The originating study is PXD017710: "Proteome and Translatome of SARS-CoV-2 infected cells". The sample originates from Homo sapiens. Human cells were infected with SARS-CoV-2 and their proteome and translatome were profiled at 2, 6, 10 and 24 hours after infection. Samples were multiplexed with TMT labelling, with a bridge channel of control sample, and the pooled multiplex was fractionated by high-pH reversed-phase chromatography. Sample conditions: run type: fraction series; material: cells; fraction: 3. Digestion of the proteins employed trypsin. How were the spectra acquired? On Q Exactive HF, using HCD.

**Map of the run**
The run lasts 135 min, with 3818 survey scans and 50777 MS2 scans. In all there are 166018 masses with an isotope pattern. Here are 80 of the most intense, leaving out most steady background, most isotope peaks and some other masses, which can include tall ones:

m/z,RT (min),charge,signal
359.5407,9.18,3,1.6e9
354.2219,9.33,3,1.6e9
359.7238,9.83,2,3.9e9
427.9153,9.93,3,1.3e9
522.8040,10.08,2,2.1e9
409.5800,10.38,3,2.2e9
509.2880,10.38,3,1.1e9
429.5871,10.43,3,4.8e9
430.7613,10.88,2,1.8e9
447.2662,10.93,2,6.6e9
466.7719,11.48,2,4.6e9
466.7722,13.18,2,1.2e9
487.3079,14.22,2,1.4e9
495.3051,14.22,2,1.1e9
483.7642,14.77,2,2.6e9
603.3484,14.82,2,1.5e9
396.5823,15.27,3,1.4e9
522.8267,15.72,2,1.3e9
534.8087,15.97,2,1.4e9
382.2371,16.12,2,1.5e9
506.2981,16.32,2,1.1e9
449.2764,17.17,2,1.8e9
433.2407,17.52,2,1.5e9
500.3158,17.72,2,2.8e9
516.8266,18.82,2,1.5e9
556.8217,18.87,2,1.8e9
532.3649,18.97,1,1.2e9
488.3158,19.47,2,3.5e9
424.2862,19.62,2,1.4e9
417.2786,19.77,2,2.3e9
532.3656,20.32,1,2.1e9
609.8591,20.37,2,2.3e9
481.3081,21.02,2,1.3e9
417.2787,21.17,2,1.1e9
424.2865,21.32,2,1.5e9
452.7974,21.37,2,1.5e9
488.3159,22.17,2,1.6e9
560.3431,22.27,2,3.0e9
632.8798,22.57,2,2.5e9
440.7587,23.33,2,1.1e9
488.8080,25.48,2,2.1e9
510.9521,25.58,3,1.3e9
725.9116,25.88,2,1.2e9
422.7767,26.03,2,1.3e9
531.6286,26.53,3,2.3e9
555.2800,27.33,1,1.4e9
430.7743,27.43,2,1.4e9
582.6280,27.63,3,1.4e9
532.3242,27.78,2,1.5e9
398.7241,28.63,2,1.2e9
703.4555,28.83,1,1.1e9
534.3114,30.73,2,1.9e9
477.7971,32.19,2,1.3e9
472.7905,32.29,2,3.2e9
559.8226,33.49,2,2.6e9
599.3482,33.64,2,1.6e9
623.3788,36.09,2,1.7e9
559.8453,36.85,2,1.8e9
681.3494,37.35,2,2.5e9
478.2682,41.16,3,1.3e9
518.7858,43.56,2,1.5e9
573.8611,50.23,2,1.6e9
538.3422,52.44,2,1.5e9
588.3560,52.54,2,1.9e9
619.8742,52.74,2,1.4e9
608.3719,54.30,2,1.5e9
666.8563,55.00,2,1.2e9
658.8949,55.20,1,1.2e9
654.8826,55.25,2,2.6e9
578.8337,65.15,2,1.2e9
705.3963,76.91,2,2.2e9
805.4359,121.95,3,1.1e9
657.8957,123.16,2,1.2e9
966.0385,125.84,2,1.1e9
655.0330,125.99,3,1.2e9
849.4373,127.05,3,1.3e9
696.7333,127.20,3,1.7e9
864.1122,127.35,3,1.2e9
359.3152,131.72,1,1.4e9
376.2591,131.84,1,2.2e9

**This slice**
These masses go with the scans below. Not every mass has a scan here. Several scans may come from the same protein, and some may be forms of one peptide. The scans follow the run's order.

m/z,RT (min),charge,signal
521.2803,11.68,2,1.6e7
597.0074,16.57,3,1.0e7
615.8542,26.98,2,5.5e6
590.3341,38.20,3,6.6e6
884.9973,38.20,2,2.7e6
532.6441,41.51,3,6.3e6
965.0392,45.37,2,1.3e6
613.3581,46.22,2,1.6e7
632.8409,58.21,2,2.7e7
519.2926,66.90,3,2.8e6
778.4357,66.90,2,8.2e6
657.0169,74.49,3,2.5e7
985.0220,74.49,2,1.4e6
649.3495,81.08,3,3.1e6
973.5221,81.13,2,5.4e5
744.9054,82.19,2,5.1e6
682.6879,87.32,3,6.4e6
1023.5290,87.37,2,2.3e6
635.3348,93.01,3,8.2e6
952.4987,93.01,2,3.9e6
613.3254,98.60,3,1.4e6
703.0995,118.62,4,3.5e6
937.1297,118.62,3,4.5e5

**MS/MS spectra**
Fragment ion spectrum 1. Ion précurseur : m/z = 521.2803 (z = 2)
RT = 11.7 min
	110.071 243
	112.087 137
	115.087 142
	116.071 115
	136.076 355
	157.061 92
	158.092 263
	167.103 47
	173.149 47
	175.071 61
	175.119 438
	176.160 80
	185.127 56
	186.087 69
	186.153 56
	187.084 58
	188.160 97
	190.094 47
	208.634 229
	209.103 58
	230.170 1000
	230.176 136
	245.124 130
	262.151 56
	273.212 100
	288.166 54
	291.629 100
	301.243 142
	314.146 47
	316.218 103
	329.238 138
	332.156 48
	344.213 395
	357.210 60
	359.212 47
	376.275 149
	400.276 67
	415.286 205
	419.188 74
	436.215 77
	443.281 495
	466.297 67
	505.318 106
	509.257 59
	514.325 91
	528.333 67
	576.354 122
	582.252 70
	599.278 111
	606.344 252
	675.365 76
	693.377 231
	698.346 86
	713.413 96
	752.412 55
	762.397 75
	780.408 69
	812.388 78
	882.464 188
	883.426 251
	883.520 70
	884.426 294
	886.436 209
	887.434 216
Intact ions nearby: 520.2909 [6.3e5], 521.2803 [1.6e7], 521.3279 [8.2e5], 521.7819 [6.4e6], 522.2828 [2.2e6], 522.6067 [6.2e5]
What it could be:
* [TMT6plex]-NVYSSSR 0.99
Assigned peaks:
imm R-NH3 112.087
imm Y 136.076
internal-SS-H2O 157.061
y1-NH3 158.092
internal-SS 175.071
y1 175.119
whole tag 230.170
y2-NH3 245.124
y2 262.151
y5-NH3^2 291.629
a1 316.218
y3-NH3 332.156
b1 344.213
a2 415.286
y4-NH3 419.188
y4 436.215
b2 443.281
y5-NH3 582.252
y5 599.278
b3 606.344
b4-H2O 675.365
b4 693.377
y6 698.346
a5 752.412
b5-H2O 762.397
b5 780.408

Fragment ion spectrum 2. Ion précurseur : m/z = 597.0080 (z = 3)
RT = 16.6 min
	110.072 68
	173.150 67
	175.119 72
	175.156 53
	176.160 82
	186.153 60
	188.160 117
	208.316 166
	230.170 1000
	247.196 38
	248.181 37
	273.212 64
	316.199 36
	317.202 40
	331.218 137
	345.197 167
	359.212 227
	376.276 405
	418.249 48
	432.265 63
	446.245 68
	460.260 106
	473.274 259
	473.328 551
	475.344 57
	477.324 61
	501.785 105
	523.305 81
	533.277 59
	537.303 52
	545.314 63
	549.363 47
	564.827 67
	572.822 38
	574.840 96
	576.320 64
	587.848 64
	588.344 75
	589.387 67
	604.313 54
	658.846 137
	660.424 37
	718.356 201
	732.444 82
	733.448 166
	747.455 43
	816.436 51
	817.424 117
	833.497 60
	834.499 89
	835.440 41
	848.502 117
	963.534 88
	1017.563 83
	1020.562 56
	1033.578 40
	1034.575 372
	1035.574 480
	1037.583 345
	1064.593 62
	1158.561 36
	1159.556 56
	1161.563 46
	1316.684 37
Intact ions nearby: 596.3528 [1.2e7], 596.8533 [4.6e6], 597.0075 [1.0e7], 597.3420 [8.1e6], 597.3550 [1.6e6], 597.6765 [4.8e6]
What it could be:
* [TMT6plex]-K[TMT6plex]EGGDGAAGDPK[TMT6plex] 0.98
Assigned peaks:
whole tag 230.170
y1 376.276
b5^2 473.274
y2 473.328
b6^2 501.785
b7^2 537.303
b8^2 572.822
b10^2 658.846
b10 1316.684

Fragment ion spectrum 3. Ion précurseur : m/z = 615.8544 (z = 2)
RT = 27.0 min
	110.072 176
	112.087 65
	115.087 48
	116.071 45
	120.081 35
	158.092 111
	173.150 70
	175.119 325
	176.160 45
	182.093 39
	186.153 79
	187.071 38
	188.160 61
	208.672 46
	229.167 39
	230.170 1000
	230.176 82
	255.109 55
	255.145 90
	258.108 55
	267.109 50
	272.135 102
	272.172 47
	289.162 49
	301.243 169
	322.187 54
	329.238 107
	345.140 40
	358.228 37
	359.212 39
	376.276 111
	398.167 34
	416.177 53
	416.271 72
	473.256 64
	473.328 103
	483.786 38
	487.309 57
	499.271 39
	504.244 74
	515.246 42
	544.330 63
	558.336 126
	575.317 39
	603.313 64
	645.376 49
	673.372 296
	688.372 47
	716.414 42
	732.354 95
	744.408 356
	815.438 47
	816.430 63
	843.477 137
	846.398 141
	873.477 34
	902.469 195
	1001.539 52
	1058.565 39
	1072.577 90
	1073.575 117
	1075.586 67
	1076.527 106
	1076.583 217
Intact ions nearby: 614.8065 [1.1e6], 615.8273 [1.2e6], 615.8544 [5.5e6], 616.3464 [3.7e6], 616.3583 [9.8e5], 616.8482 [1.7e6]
What it could be:
* [TMT6plex]-VSAGEAVVNR 0.99
Assigned peaks:
imm R-NH3 112.087
y1-NH3 158.092
y1 175.119
whole tag 230.170
internal-AGE 258.108
y2-NH3 272.135
y2 289.162
a1 301.243
b1 329.238
internal-SAGE 345.140
b2 416.271
b3 487.309
b4 544.330
y5 558.336
a5 645.376
b5 673.372
a6 716.414
b6 744.408
y8 815.438
b7 843.477
y9 902.469

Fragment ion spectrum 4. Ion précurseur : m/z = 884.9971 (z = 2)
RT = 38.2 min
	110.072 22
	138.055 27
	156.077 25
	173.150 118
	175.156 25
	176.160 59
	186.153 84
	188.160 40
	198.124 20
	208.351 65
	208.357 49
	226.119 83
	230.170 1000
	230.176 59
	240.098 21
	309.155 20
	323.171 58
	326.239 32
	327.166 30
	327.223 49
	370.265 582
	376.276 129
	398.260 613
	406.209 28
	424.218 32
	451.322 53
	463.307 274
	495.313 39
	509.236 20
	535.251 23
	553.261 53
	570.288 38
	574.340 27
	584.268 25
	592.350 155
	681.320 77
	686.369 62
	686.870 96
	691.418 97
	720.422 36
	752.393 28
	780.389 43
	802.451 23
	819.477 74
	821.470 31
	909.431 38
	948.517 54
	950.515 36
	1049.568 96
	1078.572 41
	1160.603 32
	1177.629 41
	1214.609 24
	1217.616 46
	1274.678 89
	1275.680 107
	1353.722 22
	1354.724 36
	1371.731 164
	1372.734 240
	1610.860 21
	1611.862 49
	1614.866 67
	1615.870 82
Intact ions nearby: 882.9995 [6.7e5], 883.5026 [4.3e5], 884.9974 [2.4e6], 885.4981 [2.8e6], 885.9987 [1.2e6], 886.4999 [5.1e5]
What it could be:
* [TMT6plex]-PAPPQTEQVESK[TMT6plex] 0.99
Assigned peaks:
internal-PQ-CO 198.124
internal-PQ 226.119
whole tag 230.170
internal-PQT-H2O 309.155
internal-PPQ 323.171
internal-PQT 327.166
b1 327.223
a2 370.265
y1 376.276
b2 398.260
internal-PPQT 424.218
y2 463.307
b3 495.313
internal-PPQTE 553.261
y3-H2O 574.340
internal-PQTEQ 584.268
y3 592.350
internal-PPQTEQ 681.320
y10^2 686.369
y10^2 iso1 686.870
y4 691.418
b5 720.422
y5-NH3 802.451
y5 819.477
b6 821.470
y6 948.517
b7 950.515
y7 1049.568
b8 1078.572
y9 1274.678
y9 iso1 1275.680
y10-H2O 1353.722
y10-H2O iso1 1354.724
y10 1371.731
y10 iso1 1372.734

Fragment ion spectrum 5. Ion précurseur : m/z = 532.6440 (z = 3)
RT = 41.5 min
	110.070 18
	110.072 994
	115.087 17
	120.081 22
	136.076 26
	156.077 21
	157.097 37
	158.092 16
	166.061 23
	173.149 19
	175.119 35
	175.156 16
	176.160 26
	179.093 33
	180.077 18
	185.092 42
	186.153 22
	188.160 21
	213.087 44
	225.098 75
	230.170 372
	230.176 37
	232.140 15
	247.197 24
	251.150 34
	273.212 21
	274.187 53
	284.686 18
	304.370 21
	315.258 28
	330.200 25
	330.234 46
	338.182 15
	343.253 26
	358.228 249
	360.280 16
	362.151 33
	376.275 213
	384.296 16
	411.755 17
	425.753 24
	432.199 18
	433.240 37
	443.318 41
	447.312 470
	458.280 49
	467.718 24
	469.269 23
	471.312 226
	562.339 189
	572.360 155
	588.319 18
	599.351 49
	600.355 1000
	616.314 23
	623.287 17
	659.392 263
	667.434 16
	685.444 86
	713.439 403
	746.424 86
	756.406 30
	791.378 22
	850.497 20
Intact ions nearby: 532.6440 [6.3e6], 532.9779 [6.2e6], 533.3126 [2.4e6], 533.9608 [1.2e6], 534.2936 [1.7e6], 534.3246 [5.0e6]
What it could be:
* [TMT6plex]-QLEIHSPDAK[TMT6plex] 0.99
Assigned peaks:
imm H 110.072
internal-SP-CO 157.097
internal-SP 185.092
internal-PD 213.087
internal-HS 225.098
whole tag 230.170
internal-IH 251.150
y4^2 330.200
a1 330.234
internal-IHS 338.182
b1 358.228
y1 376.275
b5^2 425.753
y6-H2O^2 433.240
a2 443.318
y2 447.312
b6^2 469.269
b2 471.312
y3 562.339
a3 572.360
b3 600.355
y4 659.392
a4 685.444
b4 713.439
y5 746.424
b5 850.497

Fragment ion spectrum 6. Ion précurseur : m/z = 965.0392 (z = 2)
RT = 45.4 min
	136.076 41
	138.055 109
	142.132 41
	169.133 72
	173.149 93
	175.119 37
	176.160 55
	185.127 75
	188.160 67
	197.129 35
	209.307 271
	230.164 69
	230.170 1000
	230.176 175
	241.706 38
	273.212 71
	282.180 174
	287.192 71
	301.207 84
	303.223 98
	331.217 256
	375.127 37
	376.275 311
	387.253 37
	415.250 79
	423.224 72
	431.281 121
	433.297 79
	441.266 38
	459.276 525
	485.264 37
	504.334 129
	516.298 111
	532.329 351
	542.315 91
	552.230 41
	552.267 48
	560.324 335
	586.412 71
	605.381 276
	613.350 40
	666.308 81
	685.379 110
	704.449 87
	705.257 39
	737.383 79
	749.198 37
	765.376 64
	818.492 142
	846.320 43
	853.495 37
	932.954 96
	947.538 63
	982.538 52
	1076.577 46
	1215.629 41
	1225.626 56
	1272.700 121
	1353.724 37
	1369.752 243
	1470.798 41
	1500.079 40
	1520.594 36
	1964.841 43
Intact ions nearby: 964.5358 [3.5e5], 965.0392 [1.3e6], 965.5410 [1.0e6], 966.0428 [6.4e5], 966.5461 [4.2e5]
What it could be:
* [TMT6plex]-TQTPPVEENVTQK[TMT6plex] 0.99
Assigned peaks:
internal-PV-CO 169.133
internal-PV 197.129
whole tag 230.170
a1 303.223
b1 331.217
y1 376.275
internal-PPVE 423.224
a2 431.281
b2-H2O 441.266
b2 459.276
y2 504.334
a3 532.329
b3-H2O 542.315
internal-PPVEE 552.267
b3 560.324
y3 605.381
internal-PPVEEN 666.308
y10^2 685.379
y4 704.449
y5 818.492
b6 853.495
y6 947.538
b7 982.538
y7 1076.577
b9 1225.626
y9 1272.700
y10 1369.752
y11 1470.798

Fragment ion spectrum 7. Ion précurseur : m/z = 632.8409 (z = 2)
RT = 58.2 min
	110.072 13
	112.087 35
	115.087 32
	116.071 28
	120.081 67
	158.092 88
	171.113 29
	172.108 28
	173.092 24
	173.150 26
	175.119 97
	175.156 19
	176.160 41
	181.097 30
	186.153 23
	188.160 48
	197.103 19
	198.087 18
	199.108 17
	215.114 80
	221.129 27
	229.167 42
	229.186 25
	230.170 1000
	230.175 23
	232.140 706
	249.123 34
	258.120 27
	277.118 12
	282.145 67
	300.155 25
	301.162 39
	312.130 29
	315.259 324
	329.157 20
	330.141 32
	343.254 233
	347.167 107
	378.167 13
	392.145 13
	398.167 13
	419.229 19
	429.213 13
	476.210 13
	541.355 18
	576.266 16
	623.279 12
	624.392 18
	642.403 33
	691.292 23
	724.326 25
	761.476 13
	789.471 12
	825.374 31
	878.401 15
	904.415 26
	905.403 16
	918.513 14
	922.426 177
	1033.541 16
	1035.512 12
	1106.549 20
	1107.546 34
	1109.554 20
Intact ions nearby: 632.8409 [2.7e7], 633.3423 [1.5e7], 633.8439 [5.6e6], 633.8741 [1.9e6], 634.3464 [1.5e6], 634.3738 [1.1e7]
What it could be:
* [TMT6plex]-IPTTFEN[Deamidated]GR 0.99
Assigned peaks:
imm R-NH3 112.087
imm F 120.081
y1-NH3 158.092
internal-PT-CO 171.113
y1 175.119
internal-PT-H2O 181.097
internal-PT 199.108
y2-NH3 215.114
internal-TF-CO 221.129
whole tag 230.170
y2 232.140
internal-TF 249.123
internal-FE 277.118
internal-PTT-H2O 282.145
internal-PTT 300.155
a1 315.259
y3-H2O 329.157
y3-NH3 330.141
b1 343.254
y3 347.167
internal-TFE 378.167
internal-FEN[Deamidated] 392.145
y4 476.210
b3 541.355
internal-PTTFE 576.266
y5 623.279
b4-H2O 624.392
b4 642.403
internal-PTTFEN[Deamidated] 691.292
y6 724.326
a5 761.476
b5 789.471
y7 825.374
y8-H2O 904.415
y8-NH3 905.403
b6 918.513
y8 922.426
b7 1033.541

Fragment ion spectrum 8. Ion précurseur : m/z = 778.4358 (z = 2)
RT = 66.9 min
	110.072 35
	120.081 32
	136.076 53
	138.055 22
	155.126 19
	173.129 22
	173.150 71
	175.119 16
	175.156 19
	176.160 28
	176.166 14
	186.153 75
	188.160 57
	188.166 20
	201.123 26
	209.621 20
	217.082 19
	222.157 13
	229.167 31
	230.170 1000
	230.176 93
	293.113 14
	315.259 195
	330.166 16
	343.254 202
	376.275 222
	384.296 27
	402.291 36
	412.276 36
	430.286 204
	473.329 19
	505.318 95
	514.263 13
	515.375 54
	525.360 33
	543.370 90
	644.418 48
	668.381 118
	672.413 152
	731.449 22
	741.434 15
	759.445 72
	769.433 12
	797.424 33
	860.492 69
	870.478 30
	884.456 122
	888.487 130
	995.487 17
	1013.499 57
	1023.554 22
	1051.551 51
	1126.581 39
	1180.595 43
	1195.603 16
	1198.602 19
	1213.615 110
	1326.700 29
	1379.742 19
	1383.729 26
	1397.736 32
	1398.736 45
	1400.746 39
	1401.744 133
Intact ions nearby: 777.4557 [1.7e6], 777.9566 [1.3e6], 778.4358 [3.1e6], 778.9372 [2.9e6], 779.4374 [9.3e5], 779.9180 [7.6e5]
What it could be:
* [TMT6plex]-ISLESEYEK[TMT6plex] 0.99
Assigned peaks:
imm Y 136.076
internal-SL-CO 173.129
internal-SL 201.123
internal-ES 217.082
whole tag 230.170
internal-EY 293.113
a1 315.259
internal-SLE 330.166
b1 343.254
y1 376.275
a2 402.291
b2-H2O 412.276
b2 430.286
y2 505.318
a3 515.375
b3-H2O 525.360
b3 543.370
a4 644.418
y3 668.381
b4 672.413
a5 731.449
b5-H2O 741.434
b5 759.445
precursor-H2O^2 769.433
y4 797.424
a6 860.492
b6-H2O 870.478
y5 884.456
b6 888.487
y6-H2O 995.487
y6 1013.499
a7 1023.554
b7 1051.551
y7 1126.581
b8 1180.595
y8-H2O 1195.603
y8 1213.615

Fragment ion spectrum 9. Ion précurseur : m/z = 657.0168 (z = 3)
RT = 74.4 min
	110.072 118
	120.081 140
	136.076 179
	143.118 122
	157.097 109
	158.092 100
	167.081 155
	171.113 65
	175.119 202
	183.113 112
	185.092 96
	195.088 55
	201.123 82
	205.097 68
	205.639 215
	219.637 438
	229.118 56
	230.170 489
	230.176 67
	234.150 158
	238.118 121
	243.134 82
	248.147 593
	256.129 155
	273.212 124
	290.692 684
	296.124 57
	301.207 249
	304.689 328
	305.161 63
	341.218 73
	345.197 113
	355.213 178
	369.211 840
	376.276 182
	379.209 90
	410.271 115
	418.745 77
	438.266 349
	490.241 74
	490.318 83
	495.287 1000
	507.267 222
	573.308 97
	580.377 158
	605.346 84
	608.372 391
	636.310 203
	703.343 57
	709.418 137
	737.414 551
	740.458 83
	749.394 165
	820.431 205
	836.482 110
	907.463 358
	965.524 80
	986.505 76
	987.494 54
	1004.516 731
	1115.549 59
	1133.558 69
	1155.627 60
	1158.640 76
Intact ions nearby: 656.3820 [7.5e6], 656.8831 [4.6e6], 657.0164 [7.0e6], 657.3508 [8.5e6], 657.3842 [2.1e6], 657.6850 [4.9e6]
What it could be:
* [TMT6plex]-AHGLEVEPSALEQGFR 0.99
Assigned peaks:
imm H 110.072
imm F 120.081
internal-GL-CO 143.118
internal-PS-CO 157.097
y1-NH3 158.092
internal-PS-H2O 167.081
internal-GL 171.113
y1 175.119
internal-PS 185.092
internal-HG 195.088
internal-EV-CO 201.123
internal-GF 205.097
b2^2 219.637
internal-EV 229.118
whole tag 230.170
internal-PSA-H2O 238.118
internal-LE 243.134
b3^2 248.147
internal-PSA 256.129
a1 273.212
b1 301.207
b4^2 304.689
y2-NH3 305.161
b5^2 369.211
y3 379.209
a2 410.271
b6^2 418.745
b2 438.266
y4-NH3 490.241
b3 495.287
y4 507.267
a4 580.377
b4 608.372
y5 636.310
a5 709.418
b5 737.414
y6 749.394
y7 820.431
b6 836.482
y8 907.463
b7 965.524
y9-H2O 986.505
y9-NH3 987.494
y9 1004.516
y10-H2O 1115.549
y10 1133.558

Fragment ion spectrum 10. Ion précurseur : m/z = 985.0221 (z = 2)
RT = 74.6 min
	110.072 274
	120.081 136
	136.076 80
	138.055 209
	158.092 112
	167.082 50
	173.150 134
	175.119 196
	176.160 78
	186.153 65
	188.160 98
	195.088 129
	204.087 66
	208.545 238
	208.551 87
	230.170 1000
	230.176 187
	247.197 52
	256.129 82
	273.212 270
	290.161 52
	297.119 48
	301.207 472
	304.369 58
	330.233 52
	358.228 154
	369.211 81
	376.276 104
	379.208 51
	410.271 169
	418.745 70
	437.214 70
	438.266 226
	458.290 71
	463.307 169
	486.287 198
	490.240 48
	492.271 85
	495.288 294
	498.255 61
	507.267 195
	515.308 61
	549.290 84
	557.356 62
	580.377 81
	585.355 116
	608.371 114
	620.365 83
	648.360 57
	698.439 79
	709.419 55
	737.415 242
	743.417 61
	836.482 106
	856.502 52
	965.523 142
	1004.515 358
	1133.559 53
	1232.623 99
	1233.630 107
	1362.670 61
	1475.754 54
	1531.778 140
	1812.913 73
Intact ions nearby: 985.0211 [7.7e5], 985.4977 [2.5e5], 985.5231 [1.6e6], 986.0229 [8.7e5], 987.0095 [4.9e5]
Same neutral mass as scan 9, in a different charge state and at about the same time. The peaks in common include scan 9's b5, b6, b7, y1, y3, y4, y9 and y10.
What it could be:
* [TMT6plex]-AHGLEVEPSALEQGFR 0.99
Assigned peaks:
imm H 110.072
imm F 120.081
y1-NH3 158.092
y1 175.119
internal-HG 195.088
whole tag 230.170
internal-PSA 256.129
a1 273.212
b1 301.207
internal-PSAL 369.211
y3 379.208
a2 410.271
internal-HGLE 437.214
b2 438.266
y4-NH3 490.240
b3 495.288
internal-PSALE 498.255
y4 507.267
a4 580.377
b4 608.371
a5 709.419
b5 737.415
b6 836.482
b7 965.523
y9 1004.515
y10 1133.559
y11 1232.623
y11 iso1 1233.630
y14 1531.778

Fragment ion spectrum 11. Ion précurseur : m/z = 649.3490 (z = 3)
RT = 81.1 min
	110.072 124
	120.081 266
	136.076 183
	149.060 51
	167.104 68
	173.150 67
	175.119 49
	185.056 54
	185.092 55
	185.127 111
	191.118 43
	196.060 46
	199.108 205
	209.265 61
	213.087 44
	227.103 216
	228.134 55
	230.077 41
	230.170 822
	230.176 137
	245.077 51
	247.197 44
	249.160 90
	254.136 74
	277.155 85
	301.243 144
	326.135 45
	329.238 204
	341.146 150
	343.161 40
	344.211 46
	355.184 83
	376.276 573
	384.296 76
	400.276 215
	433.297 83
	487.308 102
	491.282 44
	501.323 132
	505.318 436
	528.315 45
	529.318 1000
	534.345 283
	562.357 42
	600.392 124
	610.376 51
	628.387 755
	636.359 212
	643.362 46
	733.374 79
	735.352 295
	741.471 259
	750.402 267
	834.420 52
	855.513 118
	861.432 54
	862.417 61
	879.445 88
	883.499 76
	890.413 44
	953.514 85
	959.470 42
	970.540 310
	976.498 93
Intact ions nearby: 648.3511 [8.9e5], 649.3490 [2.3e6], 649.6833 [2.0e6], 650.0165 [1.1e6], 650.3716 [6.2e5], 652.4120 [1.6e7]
What it could be:
* [TMT6plex]-VAEVLNDPENMEK[TMT6plex] 0.99
Assigned peaks:
internal-DP-CO 185.092
internal-PE-CO 199.108
internal-DP 213.087
internal-PE 227.103
internal-LN 228.134
internal-ND 230.077
whole tag 230.170
a1 301.243
b1 329.238
internal-PEN 341.146
internal-LND 343.161
y1 376.276
b2 400.276
y2-H2O 487.308
a3 501.323
y2 505.318
b3 529.318
a4 600.392
b4-H2O 610.376
b4 628.387
y3 636.359
y4-NH3 733.374
b5 741.471
y4 750.402
b6 855.513
y5-H2O 861.432
y5-NH3 862.417
y5 879.445
b7-NH3 953.514
y6-NH3 959.470
b7 970.540
y6 976.498

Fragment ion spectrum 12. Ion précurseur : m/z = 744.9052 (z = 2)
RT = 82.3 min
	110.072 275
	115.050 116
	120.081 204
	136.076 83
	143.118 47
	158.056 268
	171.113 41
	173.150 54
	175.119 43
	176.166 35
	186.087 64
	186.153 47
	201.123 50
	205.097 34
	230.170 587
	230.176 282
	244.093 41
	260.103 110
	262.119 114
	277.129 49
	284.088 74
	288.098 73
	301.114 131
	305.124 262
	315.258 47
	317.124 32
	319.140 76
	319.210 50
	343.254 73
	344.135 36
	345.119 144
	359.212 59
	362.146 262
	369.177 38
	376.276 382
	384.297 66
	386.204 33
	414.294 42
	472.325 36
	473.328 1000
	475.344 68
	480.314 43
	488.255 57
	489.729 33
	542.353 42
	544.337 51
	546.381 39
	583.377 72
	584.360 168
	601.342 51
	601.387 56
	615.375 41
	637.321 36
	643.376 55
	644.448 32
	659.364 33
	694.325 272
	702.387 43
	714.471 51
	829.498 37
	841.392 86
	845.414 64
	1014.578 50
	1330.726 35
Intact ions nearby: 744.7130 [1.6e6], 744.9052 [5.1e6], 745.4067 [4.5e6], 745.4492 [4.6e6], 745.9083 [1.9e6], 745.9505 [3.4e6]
What it could be: none found

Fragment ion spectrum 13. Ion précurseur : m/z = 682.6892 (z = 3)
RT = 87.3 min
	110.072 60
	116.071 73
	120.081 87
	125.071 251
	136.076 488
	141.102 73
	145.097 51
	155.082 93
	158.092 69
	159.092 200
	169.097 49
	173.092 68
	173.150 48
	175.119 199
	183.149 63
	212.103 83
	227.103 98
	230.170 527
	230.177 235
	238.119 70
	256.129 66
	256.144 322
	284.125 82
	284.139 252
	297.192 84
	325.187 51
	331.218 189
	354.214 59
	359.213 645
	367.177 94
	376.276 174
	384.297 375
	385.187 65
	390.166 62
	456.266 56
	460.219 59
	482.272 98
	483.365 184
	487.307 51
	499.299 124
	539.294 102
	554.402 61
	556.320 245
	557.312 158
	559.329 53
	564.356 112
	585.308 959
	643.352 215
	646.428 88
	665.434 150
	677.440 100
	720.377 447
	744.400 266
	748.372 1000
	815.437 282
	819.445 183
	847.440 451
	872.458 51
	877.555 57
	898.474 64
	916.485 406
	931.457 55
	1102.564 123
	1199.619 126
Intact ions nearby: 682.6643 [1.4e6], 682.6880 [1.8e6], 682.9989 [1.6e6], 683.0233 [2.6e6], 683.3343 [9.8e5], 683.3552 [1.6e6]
What it could be:
* [TMT6plex]-EPEYVPWTATSGPGGIR 0.99
Assigned peaks:
imm Y 136.076
internal-TA-CO 145.097
internal-GP 155.082
y1-NH3 158.092
imm W 159.092
internal-TA 173.092
y1 175.119
internal-GPG 212.103
internal-PE 227.103
whole tag 230.170
internal-PW-CO 256.144
internal-PW 284.139
internal-PGGI 325.187
a1 331.218
b1 359.213
internal-PWT-H2O 367.177
internal-PWT 385.187
internal-PEY 390.166
b2 456.266
internal-WTAT 460.219
y5-NH3 482.272
y5 499.299
y6-NH3 539.294
y6 556.320
a3 557.312
b3 585.308
y7 643.352
a4 720.377
y8 744.400
b4 748.372
y9 815.437
a5 819.445
b5 847.440
y10-H2O 898.474
y10 916.485
y11 1102.564
y12 1199.619

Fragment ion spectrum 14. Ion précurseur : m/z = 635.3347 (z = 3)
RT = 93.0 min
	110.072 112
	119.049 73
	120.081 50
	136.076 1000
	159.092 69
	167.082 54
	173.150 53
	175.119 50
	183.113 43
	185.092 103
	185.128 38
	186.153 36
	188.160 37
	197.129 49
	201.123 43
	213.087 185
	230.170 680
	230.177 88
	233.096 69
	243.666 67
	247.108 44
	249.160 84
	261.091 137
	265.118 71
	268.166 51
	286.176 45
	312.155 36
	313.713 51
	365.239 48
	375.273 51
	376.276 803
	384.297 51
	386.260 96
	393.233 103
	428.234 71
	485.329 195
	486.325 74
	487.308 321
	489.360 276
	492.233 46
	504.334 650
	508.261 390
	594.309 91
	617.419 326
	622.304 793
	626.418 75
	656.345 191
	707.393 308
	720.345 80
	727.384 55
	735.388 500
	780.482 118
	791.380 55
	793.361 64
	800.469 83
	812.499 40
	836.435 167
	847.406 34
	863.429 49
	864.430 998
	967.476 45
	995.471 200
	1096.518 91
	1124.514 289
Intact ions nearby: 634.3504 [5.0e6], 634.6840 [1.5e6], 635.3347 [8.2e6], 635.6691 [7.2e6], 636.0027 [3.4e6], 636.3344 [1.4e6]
What it could be:
* [TMT6plex]-YDNLEMEYLQK[TMT6plex] 0.99
Assigned peaks:
imm Y 136.076
whole tag 230.170
internal-EM-CO 233.096
internal-EM 261.091
a1 365.239
y1 376.276
b1 393.233
y8^3 428.234
y2-H2O 486.325
y2-NH3 487.308
y2 504.334
b2 508.261
a3 594.309
y3 617.419
b3 622.304
a4 707.393
b4 735.388
y4 780.482
a5 836.435
b5-NH3 847.406
b5 864.430
a6 967.476
b6 995.471
a7 1096.518
b7 1124.514

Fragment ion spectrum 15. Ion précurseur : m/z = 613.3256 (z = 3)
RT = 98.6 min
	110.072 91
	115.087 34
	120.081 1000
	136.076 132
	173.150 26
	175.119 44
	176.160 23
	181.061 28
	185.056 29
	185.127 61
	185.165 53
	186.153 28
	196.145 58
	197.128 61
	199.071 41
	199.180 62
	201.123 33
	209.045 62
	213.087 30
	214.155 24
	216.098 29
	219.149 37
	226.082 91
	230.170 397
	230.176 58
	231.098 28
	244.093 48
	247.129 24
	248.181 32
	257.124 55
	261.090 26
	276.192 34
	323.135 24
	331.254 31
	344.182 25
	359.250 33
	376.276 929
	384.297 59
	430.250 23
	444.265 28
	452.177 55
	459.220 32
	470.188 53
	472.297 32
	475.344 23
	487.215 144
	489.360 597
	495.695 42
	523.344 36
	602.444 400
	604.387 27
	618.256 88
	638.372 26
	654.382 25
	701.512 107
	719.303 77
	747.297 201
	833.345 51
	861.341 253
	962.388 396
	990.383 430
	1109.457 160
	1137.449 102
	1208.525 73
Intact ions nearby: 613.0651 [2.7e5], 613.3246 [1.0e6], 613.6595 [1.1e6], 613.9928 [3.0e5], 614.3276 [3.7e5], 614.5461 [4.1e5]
What it could be: unknown

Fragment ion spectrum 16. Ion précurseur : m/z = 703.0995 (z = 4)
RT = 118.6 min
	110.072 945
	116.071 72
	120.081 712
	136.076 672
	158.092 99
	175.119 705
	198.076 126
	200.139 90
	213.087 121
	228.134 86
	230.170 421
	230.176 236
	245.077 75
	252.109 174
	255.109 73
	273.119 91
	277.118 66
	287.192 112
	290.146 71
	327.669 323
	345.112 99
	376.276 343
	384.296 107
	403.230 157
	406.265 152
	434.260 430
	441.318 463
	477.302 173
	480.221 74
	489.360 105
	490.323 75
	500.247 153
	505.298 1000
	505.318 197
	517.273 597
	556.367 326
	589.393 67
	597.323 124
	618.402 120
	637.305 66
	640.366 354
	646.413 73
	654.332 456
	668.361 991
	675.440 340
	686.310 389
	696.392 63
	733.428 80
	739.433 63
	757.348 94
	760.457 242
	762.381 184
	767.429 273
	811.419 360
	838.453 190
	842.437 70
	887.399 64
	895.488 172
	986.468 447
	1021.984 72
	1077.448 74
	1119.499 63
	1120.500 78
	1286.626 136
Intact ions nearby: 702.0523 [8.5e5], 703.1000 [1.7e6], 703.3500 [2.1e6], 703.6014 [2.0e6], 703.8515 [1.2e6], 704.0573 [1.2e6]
What it could be:
* [TMT6plex]-GFAYVQFEDVRDAEDALHNLDR 0.99
Assigned peaks:
imm H 110.072
imm F 120.081
imm Y 136.076
y1-NH3 158.092
y1 175.119
internal-VQ-CO 200.139
internal-VQ 228.134
whole tag 230.170
internal-ED 245.077
internal-HN 252.109
y2-NH3 273.119
internal-FE 277.118
b1 287.192
y2 290.146
y5^2 327.669
y3 403.230
a2 406.265
b2 434.260
a3 477.302
internal-HNLD 480.221
y4-NH3 500.247
b3 505.298
y4 517.273
y5-NH3 637.305
a4 640.366
y5 654.332
b4 668.361
a5 739.433
y13^2 762.381
b5 767.429
y7 838.453
b6 895.488
b15^2 986.468
b16^2 1021.984
b9 1286.626

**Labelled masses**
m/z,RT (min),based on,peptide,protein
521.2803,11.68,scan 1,[TMT6plex]-NVYSSSR,SRSF10
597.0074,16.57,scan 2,[TMT6plex]-K[TMT6plex]EGGDGAAGDPK[TMT6plex],PDAP1
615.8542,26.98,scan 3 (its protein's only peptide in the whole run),[TMT6plex]-VSAGEAVVNR,PSMB9 (rests on one peptide)
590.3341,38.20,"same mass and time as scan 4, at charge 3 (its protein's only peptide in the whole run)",[TMT6plex]-PAPPQTEQVESK[TMT6plex],WDR43 (rests on one peptide)
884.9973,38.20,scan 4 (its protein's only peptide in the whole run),[TMT6plex]-PAPPQTEQVESK[TMT6plex],WDR43 (rests on one peptide)
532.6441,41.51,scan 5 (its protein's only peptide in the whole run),[TMT6plex]-QLEIHSPDAK[TMT6plex],SNTB1 (rests on one peptide)
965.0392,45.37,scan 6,[TMT6plex]-TQTPPVEENVTQK[TMT6plex],METTL2B
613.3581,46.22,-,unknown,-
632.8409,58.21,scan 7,[TMT6plex]-IPTTFEN[Deamidated]GR,APOD
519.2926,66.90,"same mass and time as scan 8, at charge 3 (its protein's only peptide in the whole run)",[TMT6plex]-ISLESEYEK[TMT6plex],COX16 (rests on one peptide)
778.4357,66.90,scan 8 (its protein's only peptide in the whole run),[TMT6plex]-ISLESEYEK[TMT6plex],COX16 (rests on one peptide)
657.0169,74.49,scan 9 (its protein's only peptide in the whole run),[TMT6plex]-AHGLEVEPSALEQGFR,HDHD3 (rests on one peptide)
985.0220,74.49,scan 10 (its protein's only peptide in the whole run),[TMT6plex]-AHGLEVEPSALEQGFR,HDHD3 (rests on one peptide)
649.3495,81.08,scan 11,[TMT6plex]-VAEVLNDPENMEK[TMT6plex],KLC1
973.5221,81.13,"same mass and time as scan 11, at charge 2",[TMT6plex]-VAEVLNDPENMEK[TMT6plex],KLC1
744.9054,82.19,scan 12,unknown,-
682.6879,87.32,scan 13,[TMT6plex]-EPEYVPWTATSGPGGIR,NUP133
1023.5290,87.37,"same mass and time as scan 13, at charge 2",[TMT6plex]-EPEYVPWTATSGPGGIR,NUP133
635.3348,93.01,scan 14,[TMT6plex]-YDNLEMEYLQK[TMT6plex],NUP133
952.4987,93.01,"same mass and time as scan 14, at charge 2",[TMT6plex]-YDNLEMEYLQK[TMT6plex],NUP133
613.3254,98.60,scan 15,unknown,-
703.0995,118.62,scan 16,[TMT6plex]-GFAYVQFEDVRDAEDALHNLDR,SRSF10
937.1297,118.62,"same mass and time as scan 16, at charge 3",[TMT6plex]-GFAYVQFEDVRDAEDALHNLDR,SRSF10

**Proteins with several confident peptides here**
- Scans 1 and 16: 2 peptides of Serine/arginine-rich splicing factor 10 (SRSF10, O75494). These scans cover residues 52-73 and 103-109 of its 262 residues.
- Scans 13 and 14: 2 peptides of Nuclear pore complex protein Nup133 (NUP133, Q8WUM0). These scans cover residues 759-775 and 832-842 of its 1156 residues.